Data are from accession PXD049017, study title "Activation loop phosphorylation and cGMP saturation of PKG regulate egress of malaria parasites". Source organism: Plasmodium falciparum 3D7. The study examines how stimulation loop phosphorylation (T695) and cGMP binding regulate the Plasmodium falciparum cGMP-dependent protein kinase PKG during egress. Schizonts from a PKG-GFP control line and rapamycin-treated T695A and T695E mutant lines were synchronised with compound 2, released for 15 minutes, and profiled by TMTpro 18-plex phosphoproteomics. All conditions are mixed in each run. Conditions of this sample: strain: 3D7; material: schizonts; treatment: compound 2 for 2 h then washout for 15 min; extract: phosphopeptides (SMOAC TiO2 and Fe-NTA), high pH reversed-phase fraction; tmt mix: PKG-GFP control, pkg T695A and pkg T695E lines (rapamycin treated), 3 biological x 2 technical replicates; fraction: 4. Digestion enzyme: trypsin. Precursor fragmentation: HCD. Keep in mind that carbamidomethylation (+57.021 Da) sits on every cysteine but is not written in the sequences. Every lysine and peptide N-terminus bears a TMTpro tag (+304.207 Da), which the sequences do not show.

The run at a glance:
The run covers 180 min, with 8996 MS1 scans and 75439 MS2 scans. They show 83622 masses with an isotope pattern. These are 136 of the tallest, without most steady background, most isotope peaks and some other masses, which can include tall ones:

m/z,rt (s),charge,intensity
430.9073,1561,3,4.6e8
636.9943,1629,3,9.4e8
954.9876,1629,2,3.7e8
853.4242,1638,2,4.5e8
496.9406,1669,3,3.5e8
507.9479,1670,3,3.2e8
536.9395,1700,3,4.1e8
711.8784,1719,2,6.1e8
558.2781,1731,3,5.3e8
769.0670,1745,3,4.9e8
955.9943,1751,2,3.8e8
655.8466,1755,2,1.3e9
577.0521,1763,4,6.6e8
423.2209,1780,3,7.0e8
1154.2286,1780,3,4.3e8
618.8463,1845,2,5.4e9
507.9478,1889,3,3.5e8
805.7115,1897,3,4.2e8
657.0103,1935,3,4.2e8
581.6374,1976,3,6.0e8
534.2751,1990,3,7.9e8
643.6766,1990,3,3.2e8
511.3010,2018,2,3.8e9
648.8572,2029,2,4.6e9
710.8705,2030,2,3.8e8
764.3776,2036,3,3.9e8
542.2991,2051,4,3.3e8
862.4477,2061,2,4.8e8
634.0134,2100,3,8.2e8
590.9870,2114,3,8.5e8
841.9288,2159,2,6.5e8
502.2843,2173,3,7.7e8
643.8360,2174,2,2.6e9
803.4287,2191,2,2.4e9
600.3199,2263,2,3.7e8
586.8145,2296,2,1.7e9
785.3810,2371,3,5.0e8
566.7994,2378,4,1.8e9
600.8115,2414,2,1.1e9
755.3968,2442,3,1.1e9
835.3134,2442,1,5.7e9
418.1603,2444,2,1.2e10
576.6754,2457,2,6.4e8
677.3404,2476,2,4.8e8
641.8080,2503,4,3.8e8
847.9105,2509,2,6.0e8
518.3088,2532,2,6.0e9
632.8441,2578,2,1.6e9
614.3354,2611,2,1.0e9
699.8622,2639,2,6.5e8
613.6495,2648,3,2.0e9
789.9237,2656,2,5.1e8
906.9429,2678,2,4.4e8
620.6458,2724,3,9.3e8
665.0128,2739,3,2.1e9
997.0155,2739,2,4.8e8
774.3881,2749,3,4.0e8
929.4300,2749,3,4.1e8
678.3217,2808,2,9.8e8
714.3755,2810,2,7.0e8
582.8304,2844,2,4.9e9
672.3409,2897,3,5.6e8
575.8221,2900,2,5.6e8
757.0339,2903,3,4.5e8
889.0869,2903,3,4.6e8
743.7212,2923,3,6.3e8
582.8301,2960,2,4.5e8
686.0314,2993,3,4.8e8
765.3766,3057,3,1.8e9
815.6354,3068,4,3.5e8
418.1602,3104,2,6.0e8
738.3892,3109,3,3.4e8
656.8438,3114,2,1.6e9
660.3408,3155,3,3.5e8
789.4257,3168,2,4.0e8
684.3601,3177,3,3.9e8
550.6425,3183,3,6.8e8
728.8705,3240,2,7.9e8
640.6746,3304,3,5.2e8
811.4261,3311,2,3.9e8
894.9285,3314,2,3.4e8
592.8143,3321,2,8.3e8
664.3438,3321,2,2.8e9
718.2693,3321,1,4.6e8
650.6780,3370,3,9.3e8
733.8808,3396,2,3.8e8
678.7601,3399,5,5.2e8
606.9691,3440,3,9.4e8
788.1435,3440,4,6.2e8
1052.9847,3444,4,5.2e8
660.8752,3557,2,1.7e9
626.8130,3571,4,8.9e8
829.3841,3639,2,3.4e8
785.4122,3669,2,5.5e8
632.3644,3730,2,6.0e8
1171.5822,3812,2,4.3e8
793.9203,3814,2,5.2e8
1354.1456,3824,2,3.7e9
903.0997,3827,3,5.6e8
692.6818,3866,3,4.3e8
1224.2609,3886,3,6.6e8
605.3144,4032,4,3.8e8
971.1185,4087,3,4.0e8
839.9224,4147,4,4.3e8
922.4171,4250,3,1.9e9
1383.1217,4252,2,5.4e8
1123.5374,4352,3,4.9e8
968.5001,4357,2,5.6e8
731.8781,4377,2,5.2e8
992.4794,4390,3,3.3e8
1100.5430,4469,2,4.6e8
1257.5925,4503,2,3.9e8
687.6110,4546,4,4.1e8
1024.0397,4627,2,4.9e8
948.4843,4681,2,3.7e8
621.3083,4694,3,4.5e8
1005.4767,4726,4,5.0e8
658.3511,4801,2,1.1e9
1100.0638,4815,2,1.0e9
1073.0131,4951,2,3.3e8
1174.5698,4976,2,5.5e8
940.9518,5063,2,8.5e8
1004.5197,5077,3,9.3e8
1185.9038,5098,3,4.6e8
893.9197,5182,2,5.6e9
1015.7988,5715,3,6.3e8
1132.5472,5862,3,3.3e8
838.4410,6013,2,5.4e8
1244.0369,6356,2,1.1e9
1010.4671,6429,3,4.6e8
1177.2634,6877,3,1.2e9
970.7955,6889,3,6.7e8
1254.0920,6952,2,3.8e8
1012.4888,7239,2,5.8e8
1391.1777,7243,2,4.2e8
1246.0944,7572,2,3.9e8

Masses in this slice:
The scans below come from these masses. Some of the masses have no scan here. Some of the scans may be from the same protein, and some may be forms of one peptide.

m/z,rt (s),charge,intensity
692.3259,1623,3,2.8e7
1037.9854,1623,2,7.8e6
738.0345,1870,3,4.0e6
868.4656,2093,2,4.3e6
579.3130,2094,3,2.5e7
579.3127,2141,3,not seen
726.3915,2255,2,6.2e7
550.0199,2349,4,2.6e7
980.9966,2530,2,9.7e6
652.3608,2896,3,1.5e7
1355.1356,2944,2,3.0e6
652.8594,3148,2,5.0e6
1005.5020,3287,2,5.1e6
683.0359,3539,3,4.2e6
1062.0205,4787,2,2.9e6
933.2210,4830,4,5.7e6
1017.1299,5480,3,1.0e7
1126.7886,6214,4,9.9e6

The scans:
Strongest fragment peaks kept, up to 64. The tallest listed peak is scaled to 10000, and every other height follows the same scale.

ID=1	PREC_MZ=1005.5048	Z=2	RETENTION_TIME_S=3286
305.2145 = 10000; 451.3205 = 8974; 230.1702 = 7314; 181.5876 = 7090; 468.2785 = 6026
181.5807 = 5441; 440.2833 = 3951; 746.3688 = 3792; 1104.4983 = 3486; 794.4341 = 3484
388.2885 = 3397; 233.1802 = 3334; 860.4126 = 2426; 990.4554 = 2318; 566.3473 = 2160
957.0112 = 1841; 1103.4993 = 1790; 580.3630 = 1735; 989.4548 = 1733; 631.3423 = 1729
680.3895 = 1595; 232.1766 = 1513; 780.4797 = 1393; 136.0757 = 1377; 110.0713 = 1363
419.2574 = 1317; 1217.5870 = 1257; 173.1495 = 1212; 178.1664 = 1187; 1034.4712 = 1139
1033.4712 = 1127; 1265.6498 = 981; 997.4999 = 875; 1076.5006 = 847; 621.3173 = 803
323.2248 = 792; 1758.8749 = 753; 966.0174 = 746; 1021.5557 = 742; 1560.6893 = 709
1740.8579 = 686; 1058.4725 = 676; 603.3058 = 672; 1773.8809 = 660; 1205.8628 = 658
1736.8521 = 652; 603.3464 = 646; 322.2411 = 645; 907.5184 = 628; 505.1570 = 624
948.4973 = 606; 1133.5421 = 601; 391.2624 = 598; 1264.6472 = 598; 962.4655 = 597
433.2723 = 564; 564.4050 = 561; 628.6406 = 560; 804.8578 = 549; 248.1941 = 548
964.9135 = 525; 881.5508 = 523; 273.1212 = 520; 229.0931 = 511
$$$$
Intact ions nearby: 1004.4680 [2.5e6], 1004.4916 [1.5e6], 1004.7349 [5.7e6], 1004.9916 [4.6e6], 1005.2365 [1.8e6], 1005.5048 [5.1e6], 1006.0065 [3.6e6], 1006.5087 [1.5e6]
Interpretation: YYDNENINNDK
Reliability: 0.99
Protein: Repressor of RNA polymerase III transcription MAF1 (PF3D7_0416500, Q8I1S2)
Peak identities: Imm-Y (136.08), cleaved tag (305.21), a1 (440.28), y1 (451.32), b1 (468.28), y2 (566.35), a2 (603.35), b2 (631.34), y3 (680.39), b3 (746.37), y4 (794.43), b4 (860.41), y5 (907.52), b5 (989.45), y6 (1021.56), b6 (1103.50), y8 (1264.65)

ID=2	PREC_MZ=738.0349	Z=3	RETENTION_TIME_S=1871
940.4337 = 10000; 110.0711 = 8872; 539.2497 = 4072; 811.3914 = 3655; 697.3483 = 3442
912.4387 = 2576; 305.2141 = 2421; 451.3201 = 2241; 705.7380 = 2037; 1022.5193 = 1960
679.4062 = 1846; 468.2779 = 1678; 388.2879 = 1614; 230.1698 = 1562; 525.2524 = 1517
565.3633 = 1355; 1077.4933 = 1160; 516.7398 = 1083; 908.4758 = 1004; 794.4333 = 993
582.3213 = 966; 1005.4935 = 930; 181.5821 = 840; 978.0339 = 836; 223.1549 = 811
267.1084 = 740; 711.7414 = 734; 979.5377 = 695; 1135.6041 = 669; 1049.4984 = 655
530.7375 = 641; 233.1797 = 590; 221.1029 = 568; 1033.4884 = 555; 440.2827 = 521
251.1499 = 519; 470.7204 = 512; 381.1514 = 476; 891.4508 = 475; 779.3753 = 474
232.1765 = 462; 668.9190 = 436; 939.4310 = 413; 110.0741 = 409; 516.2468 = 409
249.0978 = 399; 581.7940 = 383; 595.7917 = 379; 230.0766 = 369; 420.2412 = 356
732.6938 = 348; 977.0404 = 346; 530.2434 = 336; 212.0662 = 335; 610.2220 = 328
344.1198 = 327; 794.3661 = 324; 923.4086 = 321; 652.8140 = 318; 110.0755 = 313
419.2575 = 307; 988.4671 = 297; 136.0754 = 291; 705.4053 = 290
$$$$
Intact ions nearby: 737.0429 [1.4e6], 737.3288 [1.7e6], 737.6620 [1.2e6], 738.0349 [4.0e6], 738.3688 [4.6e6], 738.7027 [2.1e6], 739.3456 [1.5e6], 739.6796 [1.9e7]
Interpretation: YNDNEHINNDNNK
Reliability: 0.99
Protein: Repressor of RNA polymerase III transcription MAF1 (PF3D7_0416500, Q8I1S2)
Peak identities: Imm-H (110.07), Imm-Y (136.08), HI-CO internal (223.15), ND internal (230.08), EH-H2O internal (249.10), HI internal (251.15), EH internal (267.11), cleaved tag (305.21), NDN internal (344.12), NEH internal (381.15), a1 (440.28), y1 (451.32), b1 (468.28), b6-H2O^2 (530.24), b6-NH3^2 (530.74), b6^2 (539.25), y2 (565.36), b2 (582.32), b7^2 (595.79), b8^2 (652.81), y3 (679.41), b3 (697.35), b4-NH3 (794.37), y4 (794.43), b4 (811.39), y5-NH3 (891.45), y5 (908.48), a5 (912.44), b5-NH3 (923.41), b5 (940.43), y6-NH3 (1005.49), y6 (1022.52), a6 (1049.50), b6 (1077.49), y7 (1135.60)

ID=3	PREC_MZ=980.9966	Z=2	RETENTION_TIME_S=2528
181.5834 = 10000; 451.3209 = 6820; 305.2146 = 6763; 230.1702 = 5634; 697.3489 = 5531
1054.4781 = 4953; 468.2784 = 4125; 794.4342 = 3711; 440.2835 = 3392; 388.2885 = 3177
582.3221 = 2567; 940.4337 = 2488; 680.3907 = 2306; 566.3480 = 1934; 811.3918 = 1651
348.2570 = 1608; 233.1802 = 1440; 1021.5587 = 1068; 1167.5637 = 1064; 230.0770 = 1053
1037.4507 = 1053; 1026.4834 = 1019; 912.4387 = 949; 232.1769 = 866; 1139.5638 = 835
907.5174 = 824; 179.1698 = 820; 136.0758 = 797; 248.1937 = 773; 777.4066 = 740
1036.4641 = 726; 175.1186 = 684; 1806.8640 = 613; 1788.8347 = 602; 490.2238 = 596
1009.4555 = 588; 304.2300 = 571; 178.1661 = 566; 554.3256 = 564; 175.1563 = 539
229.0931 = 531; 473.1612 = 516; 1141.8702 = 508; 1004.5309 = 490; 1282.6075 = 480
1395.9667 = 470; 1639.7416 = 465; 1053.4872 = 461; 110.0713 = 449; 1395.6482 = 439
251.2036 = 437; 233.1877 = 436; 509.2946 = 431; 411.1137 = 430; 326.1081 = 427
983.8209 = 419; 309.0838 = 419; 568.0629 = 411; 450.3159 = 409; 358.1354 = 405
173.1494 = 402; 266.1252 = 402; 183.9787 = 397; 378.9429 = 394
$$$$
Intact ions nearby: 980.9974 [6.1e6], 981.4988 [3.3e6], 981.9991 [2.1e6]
Interpretation: YNDNENINNDK
Reliability: 0.99
Protein: Repressor of RNA polymerase III transcription MAF1 (PF3D7_0416500, Q8I1S2)
Peak identities: Imm-Y (136.08), NN internal (229.09), ND internal (230.08), cleaved tag (305.21), NEN internal (358.14), a1 (440.28), y1 (451.32), b1 (468.28), NDNE internal (473.16), a2 (554.33), y2 (566.35), b2 (582.32), y3 (680.39), b3 (697.35), y4-NH3 (777.41), y4 (794.43), b4 (811.39), y5 (907.52), a5 (912.44), b5 (940.43), y6-NH3 (1004.53), y6 (1021.56), a6 (1026.48), b6-H2O (1036.46), b6-NH3 (1037.45), b6 (1054.48), a7 (1139.56), b7 (1167.56), b9 (1395.65)

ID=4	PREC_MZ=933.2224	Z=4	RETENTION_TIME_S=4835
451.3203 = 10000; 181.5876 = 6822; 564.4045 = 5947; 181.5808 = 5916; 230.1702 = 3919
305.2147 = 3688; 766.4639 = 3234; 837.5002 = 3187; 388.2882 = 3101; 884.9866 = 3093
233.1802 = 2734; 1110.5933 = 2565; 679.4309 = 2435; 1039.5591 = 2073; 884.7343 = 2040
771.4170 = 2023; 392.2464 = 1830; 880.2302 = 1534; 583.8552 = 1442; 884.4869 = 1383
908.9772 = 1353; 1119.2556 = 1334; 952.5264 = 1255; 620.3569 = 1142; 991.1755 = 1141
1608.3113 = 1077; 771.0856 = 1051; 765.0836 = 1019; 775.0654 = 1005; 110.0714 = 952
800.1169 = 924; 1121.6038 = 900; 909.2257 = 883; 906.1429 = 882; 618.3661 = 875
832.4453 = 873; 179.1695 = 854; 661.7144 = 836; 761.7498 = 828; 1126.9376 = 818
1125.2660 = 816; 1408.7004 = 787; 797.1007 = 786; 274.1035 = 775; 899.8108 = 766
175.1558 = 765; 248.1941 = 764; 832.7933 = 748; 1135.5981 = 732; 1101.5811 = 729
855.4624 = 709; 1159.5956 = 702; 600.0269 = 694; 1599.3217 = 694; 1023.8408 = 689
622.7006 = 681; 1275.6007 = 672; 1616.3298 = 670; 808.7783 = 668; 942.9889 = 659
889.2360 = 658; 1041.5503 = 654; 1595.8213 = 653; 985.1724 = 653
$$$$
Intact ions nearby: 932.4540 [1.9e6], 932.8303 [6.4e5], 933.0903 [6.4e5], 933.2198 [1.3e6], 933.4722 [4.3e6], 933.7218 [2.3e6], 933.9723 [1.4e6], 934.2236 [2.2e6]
Interpretation: SVENKS[Phospho]EKSDNES[Phospho]IASDASDIK
Reliability: 0.60
Other candidates: SVENKS[Phospho]EKS[Phospho]DNESIASDASDIK (confidence 0.25); SVENKSEKS[Phospho]DNES[Phospho]IASDASDIK (confidence 0.15)
Protein: RanBD1 domain-containing protein (PF3D7_0404300, Q8I1Y6)
Peak identities (top candidate): ASD internal (274.10), cleaved tag (305.21), b1 (392.25), y1 (451.32), y2 (564.40), b5^2 (583.86), b6-H3PO4^2 (618.37), b3 (620.36), y3 (679.43), y4 (766.46), y5 (837.50), y6 (952.53), y7 (1039.56), y8 (1110.59), b12-H3PO4^2 (1121.60)

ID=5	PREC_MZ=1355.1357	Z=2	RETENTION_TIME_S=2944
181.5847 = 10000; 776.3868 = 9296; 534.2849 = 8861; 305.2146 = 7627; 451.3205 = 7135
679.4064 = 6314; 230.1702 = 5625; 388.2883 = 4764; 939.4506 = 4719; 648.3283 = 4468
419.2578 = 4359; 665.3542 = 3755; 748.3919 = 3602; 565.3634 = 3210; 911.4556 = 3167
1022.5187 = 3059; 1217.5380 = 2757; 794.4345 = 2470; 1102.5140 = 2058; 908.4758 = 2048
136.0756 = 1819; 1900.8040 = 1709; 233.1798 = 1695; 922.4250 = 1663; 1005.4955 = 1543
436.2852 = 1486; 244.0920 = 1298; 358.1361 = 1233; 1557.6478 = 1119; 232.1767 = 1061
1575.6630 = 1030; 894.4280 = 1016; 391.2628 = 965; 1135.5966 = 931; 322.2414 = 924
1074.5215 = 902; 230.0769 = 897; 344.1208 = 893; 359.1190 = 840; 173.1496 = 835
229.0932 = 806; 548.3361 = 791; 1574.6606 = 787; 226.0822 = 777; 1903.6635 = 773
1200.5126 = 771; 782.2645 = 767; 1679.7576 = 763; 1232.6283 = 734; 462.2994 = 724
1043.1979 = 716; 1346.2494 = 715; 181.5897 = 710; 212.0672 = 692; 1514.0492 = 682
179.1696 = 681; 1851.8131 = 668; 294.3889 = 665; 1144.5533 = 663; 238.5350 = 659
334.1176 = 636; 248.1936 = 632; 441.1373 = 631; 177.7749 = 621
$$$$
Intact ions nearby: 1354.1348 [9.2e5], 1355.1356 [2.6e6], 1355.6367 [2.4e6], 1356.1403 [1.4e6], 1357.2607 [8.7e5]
Interpretation: NDNQYYDNENINNDNNK
Reliability: 0.99
Protein: Repressor of RNA polymerase III transcription MAF1 (PF3D7_0416500, Q8I1S2)
Peak identities: Imm-Y (136.08), NE-H2O internal (226.08), NN internal (229.09), DN internal (230.08), NE internal (244.09), cleaved tag (305.21), NND internal (344.12), DNQ internal (358.14), DNE internal (359.12), a1 (391.26), b1 (419.26), y1 (451.32), b2 (534.28), y2-NH3 (548.34), y2 (565.36), b3 (648.33), y3 (679.41), a4 (748.39), b4 (776.39), y4 (794.43), y5 (908.48), a5 (911.46), b5-NH3 (922.43), b5 (939.45), y6-NH3 (1005.50), y6 (1022.52), a6 (1074.52), b6 (1102.51), y7 (1135.60), b7-NH3 (1200.51), b7 (1217.54), y8-NH3 (1232.63), b10-NH3 (1557.65), b10 (1574.66), b10 M+1 (1575.66)

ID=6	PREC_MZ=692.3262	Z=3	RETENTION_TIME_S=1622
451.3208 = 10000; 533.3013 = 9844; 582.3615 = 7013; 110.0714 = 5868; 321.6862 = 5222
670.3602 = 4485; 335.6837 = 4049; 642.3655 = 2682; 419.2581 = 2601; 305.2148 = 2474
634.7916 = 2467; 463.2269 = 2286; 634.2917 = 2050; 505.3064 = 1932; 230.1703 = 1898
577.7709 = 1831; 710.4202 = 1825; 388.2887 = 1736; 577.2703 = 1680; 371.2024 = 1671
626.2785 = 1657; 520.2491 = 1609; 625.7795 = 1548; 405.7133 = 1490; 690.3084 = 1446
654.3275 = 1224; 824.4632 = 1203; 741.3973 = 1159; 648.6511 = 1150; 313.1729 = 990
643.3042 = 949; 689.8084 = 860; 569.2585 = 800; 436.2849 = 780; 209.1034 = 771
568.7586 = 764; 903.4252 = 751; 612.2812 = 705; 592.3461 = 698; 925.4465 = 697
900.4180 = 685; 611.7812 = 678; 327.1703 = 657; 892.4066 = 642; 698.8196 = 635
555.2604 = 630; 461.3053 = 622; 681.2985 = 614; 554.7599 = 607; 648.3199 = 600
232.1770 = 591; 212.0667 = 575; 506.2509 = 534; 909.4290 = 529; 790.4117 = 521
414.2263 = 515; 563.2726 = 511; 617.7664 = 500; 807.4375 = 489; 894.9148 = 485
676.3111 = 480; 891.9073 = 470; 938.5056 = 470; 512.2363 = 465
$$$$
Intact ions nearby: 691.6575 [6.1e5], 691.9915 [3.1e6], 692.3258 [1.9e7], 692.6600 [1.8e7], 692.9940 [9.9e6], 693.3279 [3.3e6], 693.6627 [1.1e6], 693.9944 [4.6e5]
Interpretation: NNHAS[Phospho]DNNNQMK
Reliability: 0.99
Protein: Uncharacterized protein (PF3D7_1451000, Q8IKW6)
Peak identities: Imm-H (110.07), HA internal (209.10), cleaved tag (305.21), b3-NH3^2 (327.17), b3^2 (335.68), b4^2 (371.20), b5-H3PO4^2 (405.71), b1 (419.26), y1 (451.32), b6-H3PO4^2 (463.23), a2 (505.31), b7-H3PO4^2 (520.25), b2 (533.30), b8-H3PO4^2 (577.27), b8-H3PO4^2 M+1 (577.77), y2 (582.36), b9-H3PO4^2 (634.29), b9-H3PO4^2 M+1 (634.79), a3 (642.37), y9-H3PO4^2 (654.33), b3 (670.36), y3 (710.42), b4 (741.40), y4-NH3 (807.44), y4 (824.46), b6-H3PO4 (925.45), y5 (938.51)

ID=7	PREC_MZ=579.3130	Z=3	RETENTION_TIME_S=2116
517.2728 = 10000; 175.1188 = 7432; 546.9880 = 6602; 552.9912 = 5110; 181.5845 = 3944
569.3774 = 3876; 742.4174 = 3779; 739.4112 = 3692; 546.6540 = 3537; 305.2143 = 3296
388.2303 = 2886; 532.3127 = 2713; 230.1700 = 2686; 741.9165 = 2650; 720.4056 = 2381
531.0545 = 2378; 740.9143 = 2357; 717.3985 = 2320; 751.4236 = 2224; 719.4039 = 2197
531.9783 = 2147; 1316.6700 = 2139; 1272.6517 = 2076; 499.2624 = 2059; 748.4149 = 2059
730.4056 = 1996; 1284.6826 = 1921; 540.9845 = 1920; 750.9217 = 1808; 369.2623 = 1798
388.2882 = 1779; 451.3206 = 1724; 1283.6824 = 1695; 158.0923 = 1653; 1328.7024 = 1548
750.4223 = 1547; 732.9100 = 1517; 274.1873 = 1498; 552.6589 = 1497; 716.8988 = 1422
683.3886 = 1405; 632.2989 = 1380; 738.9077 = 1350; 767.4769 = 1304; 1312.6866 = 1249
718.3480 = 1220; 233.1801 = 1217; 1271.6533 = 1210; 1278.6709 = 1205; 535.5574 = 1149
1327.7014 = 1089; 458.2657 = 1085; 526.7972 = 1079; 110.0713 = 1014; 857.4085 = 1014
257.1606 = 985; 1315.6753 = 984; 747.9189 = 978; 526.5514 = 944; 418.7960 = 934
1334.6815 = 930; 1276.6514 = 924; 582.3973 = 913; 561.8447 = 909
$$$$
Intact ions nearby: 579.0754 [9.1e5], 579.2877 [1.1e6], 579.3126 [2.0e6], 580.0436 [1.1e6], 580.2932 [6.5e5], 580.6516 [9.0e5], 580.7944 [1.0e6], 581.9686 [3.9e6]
Interpretation: KVTS[Phospho]DENVR
Reliability: 0.75
Other candidates: KVT[Phospho]SDENVR (confidence 0.25)
Protein: RanBD1 domain-containing protein (PF3D7_0404300, Q8I1Y6)
Peak identities (top candidate): y1-NH3 (158.09), y1 (175.12), y2-NH3 (257.16), y2 (274.19), cleaved tag (305.21), b1^2 (369.26), y3 (388.23), b2^2 (418.80), y4-H2O (499.26), y4 (517.27), p-H3PO4^3 (546.65), p-H3PO4^3 M+1 (546.99), y5 (632.30)

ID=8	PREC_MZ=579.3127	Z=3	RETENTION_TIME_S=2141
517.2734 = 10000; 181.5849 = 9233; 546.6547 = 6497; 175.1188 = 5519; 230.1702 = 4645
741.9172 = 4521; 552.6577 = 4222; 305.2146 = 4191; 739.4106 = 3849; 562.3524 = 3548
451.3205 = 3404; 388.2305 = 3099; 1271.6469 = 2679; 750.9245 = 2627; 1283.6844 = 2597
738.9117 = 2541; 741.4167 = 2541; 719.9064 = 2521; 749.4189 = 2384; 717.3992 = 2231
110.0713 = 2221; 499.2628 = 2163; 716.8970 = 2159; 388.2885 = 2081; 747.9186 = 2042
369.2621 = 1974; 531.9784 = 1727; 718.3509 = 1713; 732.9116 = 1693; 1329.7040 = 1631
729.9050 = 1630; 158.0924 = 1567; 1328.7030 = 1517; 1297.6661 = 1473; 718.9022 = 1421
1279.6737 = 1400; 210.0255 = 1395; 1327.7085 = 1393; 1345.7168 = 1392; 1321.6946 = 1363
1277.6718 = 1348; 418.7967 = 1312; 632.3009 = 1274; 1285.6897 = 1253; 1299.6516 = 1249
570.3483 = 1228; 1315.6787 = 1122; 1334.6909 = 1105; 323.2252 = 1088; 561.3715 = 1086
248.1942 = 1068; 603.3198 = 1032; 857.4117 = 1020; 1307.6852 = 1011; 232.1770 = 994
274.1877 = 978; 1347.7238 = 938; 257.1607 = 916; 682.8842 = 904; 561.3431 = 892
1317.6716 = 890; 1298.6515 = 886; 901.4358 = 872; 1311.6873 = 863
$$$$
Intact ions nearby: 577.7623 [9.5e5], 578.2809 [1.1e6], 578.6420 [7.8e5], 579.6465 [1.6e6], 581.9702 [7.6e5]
Interpretation: KVTS[Phospho]DENVR
Reliability: 0.80
Other candidates: KVT[Phospho]SDENVR (confidence 0.20)
Protein: RanBD1 domain-containing protein (PF3D7_0404300, Q8I1Y6)
Peak identities (top candidate): y1-NH3 (158.09), y1 (175.12), y2-NH3 (257.16), y2 (274.19), cleaved tag (305.21), b1^2 (369.26), y3 (388.23), b2^2 (418.80), y4-H2O (499.26), y4 (517.27), p-H3PO4^3 (546.65), b5-H3PO4^2 (561.34), y5 (632.30), b7-H3PO4^2 (682.88), y8-H3PO4 (901.44)

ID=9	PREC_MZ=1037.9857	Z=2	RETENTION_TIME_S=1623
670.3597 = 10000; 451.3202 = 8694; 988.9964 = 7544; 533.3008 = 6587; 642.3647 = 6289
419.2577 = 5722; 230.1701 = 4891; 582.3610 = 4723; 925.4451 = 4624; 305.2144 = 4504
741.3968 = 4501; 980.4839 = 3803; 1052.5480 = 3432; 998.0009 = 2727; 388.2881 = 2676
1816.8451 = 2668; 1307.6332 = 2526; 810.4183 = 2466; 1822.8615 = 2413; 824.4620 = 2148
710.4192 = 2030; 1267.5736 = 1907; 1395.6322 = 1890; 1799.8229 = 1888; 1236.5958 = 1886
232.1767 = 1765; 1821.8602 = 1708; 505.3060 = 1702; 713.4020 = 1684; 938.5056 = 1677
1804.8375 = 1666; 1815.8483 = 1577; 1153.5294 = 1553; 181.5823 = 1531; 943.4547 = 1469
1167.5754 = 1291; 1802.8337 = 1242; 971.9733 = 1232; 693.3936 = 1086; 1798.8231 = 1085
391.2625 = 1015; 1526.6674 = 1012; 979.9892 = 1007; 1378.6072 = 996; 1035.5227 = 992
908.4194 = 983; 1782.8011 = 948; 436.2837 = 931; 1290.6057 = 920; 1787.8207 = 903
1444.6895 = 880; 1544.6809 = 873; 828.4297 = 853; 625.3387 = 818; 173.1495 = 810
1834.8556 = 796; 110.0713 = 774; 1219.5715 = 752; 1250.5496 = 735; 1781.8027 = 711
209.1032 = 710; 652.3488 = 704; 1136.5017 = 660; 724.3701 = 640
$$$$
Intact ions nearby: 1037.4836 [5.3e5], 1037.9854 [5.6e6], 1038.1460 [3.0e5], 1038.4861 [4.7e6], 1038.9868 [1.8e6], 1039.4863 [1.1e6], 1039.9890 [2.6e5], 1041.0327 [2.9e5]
The same neutral mass as scan 6, at another charge and at about the same time. The peaks in common include that scan's b2, b3, b4, y1, y2, y3, y4 and y5.
Interpretation: NNHAS[Phospho]DNNNQMK
Reliability: 0.99
Protein: Uncharacterized protein (PF3D7_1451000, Q8IKW6)
Peak identities: Imm-H (110.07), HA internal (209.10), cleaved tag (305.21), a1 (391.26), b1 (419.26), y1 (451.32), a2 (505.31), b2 (533.30), y2 (582.36), a3 (642.36), b3-H2O (652.35), b3 (670.36), y3-NH3 (693.39), y3 (710.42), a4 (713.40), b4-NH3 (724.37), b4 (741.40), b5-H3PO4 (810.42), y4 (824.46), b6-H3PO4 (925.45), y5 (938.51), p-H3PO4^2 (989.00), y6-NH3 (1035.52), y6 (1052.55), b8-H3PO4 (1153.53), y7 (1167.58), y8-H3PO4 (1236.60), b9-H3PO4 (1267.57), y9-H3PO4 (1307.63), b10-H3PO4 (1395.63), y10-H3PO4 (1444.69), b11-H3PO4 (1526.67)

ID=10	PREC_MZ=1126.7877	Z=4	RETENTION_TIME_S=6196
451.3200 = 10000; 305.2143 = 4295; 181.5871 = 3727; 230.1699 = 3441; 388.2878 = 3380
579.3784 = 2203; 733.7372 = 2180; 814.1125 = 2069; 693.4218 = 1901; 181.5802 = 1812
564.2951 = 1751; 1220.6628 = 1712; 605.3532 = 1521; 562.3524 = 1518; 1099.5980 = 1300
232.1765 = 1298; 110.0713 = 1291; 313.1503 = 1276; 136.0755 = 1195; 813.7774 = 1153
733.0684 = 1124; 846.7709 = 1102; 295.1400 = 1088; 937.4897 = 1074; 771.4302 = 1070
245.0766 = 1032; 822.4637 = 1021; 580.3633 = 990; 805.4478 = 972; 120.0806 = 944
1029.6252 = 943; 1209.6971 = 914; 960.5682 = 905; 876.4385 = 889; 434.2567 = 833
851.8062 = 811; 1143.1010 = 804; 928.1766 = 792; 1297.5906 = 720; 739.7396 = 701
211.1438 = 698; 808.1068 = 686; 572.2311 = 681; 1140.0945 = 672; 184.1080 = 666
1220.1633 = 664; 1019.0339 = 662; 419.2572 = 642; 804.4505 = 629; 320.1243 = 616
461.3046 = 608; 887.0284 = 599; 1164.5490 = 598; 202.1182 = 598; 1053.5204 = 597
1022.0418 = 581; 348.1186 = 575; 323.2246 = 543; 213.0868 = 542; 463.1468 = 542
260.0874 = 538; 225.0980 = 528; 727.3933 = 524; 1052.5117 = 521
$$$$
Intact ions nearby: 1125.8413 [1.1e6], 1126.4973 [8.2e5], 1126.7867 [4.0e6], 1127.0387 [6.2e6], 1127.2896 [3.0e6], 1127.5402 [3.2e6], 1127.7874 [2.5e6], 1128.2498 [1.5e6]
Interpretation: EKVEDEKQS[Phospho]NDIEILDS[Phospho]YDEDDENQK
Reliability: 0.60
Other candidates: EKVEDEKQS[Phospho]NDIEILDSY[Phospho]DEDDENQK (confidence 0.25)
Protein: DNA helicase, putative (PF3D7_0818700, C0H4V8)
Peak identities (top candidate): Imm-Y (136.08), cleaved tag (305.21), b1 (434.26), y1 (451.32), y2-NH3 (562.35), y2 (579.38), b5^2 (605.35), y3 (693.42), y4-H2O (804.45), y4 (822.46), y5 (937.49), y6 (1052.51), y6 M+1 (1053.52), b5 (1209.70), b13-H3PO4^2 (1220.16), b13-H3PO4^2 M+1 (1220.66)

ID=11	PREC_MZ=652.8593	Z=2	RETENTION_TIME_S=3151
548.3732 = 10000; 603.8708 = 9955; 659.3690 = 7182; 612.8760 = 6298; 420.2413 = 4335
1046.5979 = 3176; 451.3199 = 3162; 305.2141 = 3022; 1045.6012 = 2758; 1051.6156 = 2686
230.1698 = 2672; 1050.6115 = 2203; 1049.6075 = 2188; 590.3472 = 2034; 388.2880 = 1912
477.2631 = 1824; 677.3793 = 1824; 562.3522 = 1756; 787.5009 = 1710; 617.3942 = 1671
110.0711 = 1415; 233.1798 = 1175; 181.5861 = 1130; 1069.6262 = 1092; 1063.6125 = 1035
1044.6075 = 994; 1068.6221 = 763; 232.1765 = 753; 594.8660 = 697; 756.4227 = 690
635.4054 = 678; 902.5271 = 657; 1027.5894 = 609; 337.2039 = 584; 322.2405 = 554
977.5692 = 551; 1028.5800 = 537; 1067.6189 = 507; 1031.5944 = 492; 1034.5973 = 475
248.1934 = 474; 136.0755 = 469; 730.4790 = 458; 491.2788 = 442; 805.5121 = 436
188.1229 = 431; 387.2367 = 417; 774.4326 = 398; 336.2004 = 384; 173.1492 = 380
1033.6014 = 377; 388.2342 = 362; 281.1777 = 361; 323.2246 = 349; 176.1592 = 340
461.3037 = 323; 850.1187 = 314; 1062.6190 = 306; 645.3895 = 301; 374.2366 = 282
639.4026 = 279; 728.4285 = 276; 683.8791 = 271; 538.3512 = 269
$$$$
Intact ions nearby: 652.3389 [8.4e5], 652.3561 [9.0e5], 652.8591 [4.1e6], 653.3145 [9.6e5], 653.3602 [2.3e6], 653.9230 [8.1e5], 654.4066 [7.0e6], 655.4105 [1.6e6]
Interpretation: unknown

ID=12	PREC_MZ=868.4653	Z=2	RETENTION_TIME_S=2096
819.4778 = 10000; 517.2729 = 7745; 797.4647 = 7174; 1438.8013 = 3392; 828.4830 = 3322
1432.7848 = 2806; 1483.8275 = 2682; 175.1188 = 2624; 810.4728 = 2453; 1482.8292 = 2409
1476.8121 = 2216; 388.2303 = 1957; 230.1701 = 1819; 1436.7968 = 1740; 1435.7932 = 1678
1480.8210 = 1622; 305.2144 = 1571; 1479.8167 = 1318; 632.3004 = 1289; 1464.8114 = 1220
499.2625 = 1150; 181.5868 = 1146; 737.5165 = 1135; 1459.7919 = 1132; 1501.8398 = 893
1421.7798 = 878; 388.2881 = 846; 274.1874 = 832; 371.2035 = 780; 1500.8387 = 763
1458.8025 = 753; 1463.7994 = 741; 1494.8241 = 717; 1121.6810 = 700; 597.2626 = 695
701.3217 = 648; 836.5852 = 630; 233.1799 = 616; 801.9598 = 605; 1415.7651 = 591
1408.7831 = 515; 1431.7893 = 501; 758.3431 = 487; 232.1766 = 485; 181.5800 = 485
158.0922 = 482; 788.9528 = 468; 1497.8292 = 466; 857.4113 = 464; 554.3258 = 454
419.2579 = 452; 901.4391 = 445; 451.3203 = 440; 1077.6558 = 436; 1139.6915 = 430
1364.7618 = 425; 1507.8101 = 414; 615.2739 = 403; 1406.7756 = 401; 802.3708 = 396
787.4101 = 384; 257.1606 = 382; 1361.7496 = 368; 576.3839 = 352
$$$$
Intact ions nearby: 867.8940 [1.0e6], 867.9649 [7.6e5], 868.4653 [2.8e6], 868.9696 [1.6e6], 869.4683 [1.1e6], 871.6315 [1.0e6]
Interpretation: KVTS[Phospho]DENVR
Reliability: 0.95
Protein: RanBD1 domain-containing protein (PF3D7_0404300, Q8I1Y6)
Peak identities: y1-NH3 (158.09), y1 (175.12), y2-NH3 (257.16), y2 (274.19), cleaved tag (305.21), y3-NH3 (371.20), y3 (388.23), y4-H2O (499.26), y4 (517.27), y5-NH3 (615.27), y5 (632.30), y6-H3PO4 (701.32), b1 (737.52), y7-H3PO4 (802.37), p-H3PO4^2 (819.48), b2 (836.59), y8-H3PO4 (901.44), b5-H3PO4 (1121.68), b7-H3PO4 (1364.76)

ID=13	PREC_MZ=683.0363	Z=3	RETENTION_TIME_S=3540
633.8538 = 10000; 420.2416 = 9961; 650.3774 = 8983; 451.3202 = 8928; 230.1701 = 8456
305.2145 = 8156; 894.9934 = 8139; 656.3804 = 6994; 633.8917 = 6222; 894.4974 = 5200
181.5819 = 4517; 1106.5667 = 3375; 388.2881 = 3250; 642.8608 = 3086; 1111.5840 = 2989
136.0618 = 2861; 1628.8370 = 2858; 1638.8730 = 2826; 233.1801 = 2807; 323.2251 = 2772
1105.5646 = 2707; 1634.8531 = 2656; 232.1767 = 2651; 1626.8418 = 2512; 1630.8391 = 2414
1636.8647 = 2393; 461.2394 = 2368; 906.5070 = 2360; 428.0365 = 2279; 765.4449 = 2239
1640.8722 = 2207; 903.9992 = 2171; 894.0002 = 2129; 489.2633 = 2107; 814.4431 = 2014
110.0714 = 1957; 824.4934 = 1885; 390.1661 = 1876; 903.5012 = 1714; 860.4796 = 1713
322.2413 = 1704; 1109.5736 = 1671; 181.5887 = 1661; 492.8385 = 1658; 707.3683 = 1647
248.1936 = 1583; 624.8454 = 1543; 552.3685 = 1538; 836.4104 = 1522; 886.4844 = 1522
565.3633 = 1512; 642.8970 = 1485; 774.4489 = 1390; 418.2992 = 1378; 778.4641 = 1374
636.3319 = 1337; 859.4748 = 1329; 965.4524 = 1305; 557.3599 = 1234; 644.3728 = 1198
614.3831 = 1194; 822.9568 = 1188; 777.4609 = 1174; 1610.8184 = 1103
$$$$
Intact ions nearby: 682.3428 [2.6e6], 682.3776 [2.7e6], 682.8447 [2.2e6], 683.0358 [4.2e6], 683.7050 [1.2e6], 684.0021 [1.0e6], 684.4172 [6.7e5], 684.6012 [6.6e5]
Interpretation: not identified

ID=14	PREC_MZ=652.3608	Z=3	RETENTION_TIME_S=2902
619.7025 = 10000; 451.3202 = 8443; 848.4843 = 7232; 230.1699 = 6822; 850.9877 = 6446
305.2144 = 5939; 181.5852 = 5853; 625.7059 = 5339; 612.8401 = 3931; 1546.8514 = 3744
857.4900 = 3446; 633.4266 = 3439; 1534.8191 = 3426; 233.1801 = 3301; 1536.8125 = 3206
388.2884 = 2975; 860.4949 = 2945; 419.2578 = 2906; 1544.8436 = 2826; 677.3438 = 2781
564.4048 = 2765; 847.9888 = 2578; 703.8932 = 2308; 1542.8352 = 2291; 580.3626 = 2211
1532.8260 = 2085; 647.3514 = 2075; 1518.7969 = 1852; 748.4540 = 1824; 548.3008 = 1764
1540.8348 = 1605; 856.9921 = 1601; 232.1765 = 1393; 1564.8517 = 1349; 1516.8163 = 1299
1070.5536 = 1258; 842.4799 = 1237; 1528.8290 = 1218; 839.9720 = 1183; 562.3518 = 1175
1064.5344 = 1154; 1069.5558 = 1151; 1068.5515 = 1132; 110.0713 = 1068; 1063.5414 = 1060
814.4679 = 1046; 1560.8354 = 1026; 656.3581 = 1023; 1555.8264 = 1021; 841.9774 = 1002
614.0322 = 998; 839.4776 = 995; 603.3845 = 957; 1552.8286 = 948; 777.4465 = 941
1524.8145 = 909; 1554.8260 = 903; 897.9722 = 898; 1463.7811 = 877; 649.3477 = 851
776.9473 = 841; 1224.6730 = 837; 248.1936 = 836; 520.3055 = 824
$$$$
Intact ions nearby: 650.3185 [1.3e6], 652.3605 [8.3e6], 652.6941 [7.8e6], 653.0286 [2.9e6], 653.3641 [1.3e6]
Interpretation: NEEKDS[Phospho]IK
Reliability: 0.99
Protein: LEM3/CDC50 family protein, putative (PF3D7_0719500, A0A143ZVJ8)
Peak identities: cleaved tag (305.21), b1 (419.26), y1 (451.32), a2 (520.31), b2 (548.30), y2 (564.40), b5^2 (612.84), p-H3PO4^3 (619.70), y3-H3PO4 (633.43), b6-H3PO4^2 (647.35), a3 (649.35), b3 (677.34), b7-H3PO4^2 (703.89), y4-H3PO4 (748.45), b5 (1224.67), y7-H2O (1518.80), y7 (1536.81)

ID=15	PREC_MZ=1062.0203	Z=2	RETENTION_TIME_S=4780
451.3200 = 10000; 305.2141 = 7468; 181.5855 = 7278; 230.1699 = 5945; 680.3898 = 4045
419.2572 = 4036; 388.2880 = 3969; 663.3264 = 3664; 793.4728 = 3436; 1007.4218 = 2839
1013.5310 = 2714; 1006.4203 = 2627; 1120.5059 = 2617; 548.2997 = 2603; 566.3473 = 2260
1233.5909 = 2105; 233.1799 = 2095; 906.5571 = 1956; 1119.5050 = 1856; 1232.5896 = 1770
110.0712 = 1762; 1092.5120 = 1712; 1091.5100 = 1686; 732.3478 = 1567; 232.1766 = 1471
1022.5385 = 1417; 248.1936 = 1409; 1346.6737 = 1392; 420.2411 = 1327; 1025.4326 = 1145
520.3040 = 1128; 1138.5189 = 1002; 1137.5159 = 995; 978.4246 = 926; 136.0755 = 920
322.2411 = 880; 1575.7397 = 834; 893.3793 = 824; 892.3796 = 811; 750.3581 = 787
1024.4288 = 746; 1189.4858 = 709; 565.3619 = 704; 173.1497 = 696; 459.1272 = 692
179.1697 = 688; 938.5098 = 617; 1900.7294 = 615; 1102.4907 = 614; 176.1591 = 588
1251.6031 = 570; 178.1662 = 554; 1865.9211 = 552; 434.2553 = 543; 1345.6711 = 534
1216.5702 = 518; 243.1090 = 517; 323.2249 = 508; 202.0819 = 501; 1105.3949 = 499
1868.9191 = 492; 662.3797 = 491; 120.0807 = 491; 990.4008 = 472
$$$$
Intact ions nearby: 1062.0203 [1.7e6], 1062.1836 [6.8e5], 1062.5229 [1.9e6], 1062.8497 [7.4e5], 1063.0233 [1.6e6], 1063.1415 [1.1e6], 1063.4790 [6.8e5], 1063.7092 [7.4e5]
Interpretation: NEDS[Phospho]CNIIINDK
Reliability: 0.99
Protein: RanBD1 domain-containing protein (PF3D7_0404300, Q8I1Y6)
Peak identities: cleaved tag (305.21), b1 (419.26), y1 (451.32), a2 (520.30), b2 (548.30), y2 (566.35), y3-H2O (662.38), b3 (663.33), y3 (680.39), b4-H3PO4 (732.35), y4 (793.47), b5-H3PO4 (892.38), b5-H3PO4 M+1 (893.38), y5 (906.56), b6-H3PO4 (1006.42), b6-H3PO4 M+1 (1007.42), b7-H3PO4 (1119.51), b8-H3PO4 (1232.59), b8-H3PO4 M+1 (1233.59), b9-H3PO4 (1345.67), y10 (1575.74)

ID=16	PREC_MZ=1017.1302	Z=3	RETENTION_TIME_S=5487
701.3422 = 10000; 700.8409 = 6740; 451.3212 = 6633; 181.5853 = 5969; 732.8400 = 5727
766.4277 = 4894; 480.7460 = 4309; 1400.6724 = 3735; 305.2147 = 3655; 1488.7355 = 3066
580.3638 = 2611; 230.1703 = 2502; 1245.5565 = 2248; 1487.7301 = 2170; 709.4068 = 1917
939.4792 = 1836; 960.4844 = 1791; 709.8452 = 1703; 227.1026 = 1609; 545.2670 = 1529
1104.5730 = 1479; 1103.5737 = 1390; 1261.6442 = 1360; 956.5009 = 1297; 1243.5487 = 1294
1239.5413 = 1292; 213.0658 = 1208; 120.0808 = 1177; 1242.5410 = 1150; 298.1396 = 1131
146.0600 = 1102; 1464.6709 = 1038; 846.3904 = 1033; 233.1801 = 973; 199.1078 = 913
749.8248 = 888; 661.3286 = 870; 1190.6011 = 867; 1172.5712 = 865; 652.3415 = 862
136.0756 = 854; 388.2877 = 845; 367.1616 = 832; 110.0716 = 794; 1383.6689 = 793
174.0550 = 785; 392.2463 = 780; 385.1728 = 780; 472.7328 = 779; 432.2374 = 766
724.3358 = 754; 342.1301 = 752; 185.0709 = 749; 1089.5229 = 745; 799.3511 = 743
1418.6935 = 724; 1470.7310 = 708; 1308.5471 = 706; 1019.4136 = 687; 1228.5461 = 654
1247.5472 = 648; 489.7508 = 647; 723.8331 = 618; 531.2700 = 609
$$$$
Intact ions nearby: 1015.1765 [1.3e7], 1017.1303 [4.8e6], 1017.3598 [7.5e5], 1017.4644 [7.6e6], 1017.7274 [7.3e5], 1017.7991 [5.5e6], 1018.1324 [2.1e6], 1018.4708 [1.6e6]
Interpretation: no peptide assigned

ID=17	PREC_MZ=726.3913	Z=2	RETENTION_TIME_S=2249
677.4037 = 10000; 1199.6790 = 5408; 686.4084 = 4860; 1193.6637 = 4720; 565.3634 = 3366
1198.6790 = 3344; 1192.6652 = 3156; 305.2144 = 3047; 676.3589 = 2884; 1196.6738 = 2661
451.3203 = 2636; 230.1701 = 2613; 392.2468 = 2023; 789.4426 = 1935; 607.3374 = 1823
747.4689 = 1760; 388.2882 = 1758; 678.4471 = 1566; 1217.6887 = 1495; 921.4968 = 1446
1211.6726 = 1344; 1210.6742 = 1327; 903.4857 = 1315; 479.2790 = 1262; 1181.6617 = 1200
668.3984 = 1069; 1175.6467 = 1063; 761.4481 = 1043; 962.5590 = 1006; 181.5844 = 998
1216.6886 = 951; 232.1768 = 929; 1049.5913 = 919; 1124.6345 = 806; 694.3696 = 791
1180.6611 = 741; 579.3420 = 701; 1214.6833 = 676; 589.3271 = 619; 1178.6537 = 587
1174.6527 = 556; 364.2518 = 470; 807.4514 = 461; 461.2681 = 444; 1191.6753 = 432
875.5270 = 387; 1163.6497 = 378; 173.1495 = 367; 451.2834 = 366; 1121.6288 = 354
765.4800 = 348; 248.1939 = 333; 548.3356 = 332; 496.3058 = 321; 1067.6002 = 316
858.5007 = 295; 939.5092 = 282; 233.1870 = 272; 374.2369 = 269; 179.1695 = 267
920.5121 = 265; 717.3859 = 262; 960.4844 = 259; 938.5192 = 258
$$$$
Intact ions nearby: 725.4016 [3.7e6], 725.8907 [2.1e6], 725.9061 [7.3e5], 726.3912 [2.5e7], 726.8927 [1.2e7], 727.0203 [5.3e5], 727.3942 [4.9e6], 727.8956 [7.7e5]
Interpretation: SSQS[Phospho]INK
Reliability: 0.99
Protein: DNA helicase, putative (PF3D7_0818700, C0H4V8)
Peak identities: cleaved tag (305.21), a1 (364.25), y4-H3PO4^2 (374.24), b1 (392.25), a2 (451.28), y1 (451.32), b2-H2O (461.27), b2 (479.28), y2-NH3 (548.34), y2 (565.36), a3 (579.34), b3-H2O (589.33), b3 (607.34), b4-H3PO4 (676.36), p-H3PO4^2 (677.40), y3 (678.45), p-H2O^2 (717.39), y4-H3PO4 (747.47), b5-H3PO4 (789.44), y5-H3PO4 (875.53), b6-H3PO4 (903.49), y6-H3PO4 (962.56)

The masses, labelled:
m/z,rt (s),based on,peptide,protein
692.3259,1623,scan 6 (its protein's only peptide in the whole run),NNHAS[Phospho]DNNNQMK,Uncharacterized protein (Q8IKW6) (rests on one peptide)
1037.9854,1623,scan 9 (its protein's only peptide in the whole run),NNHAS[Phospho]DNNNQMK,Uncharacterized protein (Q8IKW6) (rests on one peptide)
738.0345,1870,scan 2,YNDNEHINNDNNK,Repressor of RNA polymerase III transcription MAF1 (Q8I1S2)
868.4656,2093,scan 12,KVTS[Phospho]DENVR,RanBD1 domain-containing protein (Q8I1Y6)
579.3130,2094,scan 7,KVTS[Phospho]DENVR (site uncertain),RanBD1 domain-containing protein (Q8I1Y6)
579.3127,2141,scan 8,KVTS[Phospho]DENVR (site uncertain),RanBD1 domain-containing protein (Q8I1Y6)
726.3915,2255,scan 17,SSQS[Phospho]INK,"DNA helicase, putative (C0H4V8)"
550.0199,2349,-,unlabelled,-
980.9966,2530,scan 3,YNDNENINNDK,Repressor of RNA polymerase III transcription MAF1 (Q8I1S2)
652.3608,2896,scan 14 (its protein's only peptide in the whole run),NEEKDS[Phospho]IK,"LEM3/CDC50 family protein, putative (A0A143ZVJ8) (rests on one peptide)"
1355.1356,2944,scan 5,NDNQYYDNENINNDNNK,Repressor of RNA polymerase III transcription MAF1 (Q8I1S2)
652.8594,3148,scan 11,unlabelled,-
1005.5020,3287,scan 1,YYDNENINNDK,Repressor of RNA polymerase III transcription MAF1 (Q8I1S2)
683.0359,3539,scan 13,unlabelled,-
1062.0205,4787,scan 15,NEDS[Phospho]CNIIINDK,RanBD1 domain-containing protein (Q8I1Y6)
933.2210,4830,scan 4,SVENKS[Phospho]EKSDNES[Phospho]IASDASDIK (site uncertain),RanBD1 domain-containing protein (Q8I1Y6)
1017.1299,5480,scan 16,unlabelled,-
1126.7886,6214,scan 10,EKVEDEKQS[Phospho]NDIEILDS[Phospho]YDEDDENQK (site uncertain),"DNA helicase, putative (C0H4V8)"

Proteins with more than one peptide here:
- Scans 1, 2, 3 and 5: 4 peptides of Repressor of RNA polymerase III transcription MAF1 (PF3D7_0416500, Q8I1S2). These scans cover residues 128-157, 164-174 and 177-187 of its 389 residues.
- Scans 4, 7, 8, 12 and 15: 3 peptides of RanBD1 domain-containing protein (PF3D7_0404300, Q8I1Y6). These scans cover residues 73-84, 128-136 and 426-447 of its 631 residues.
- Scans 10 and 17: 2 peptides of DNA helicase, putative (PF3D7_0818700, C0H4V8). These scans cover residues 113-138 and 978-984 of its 1223 residues.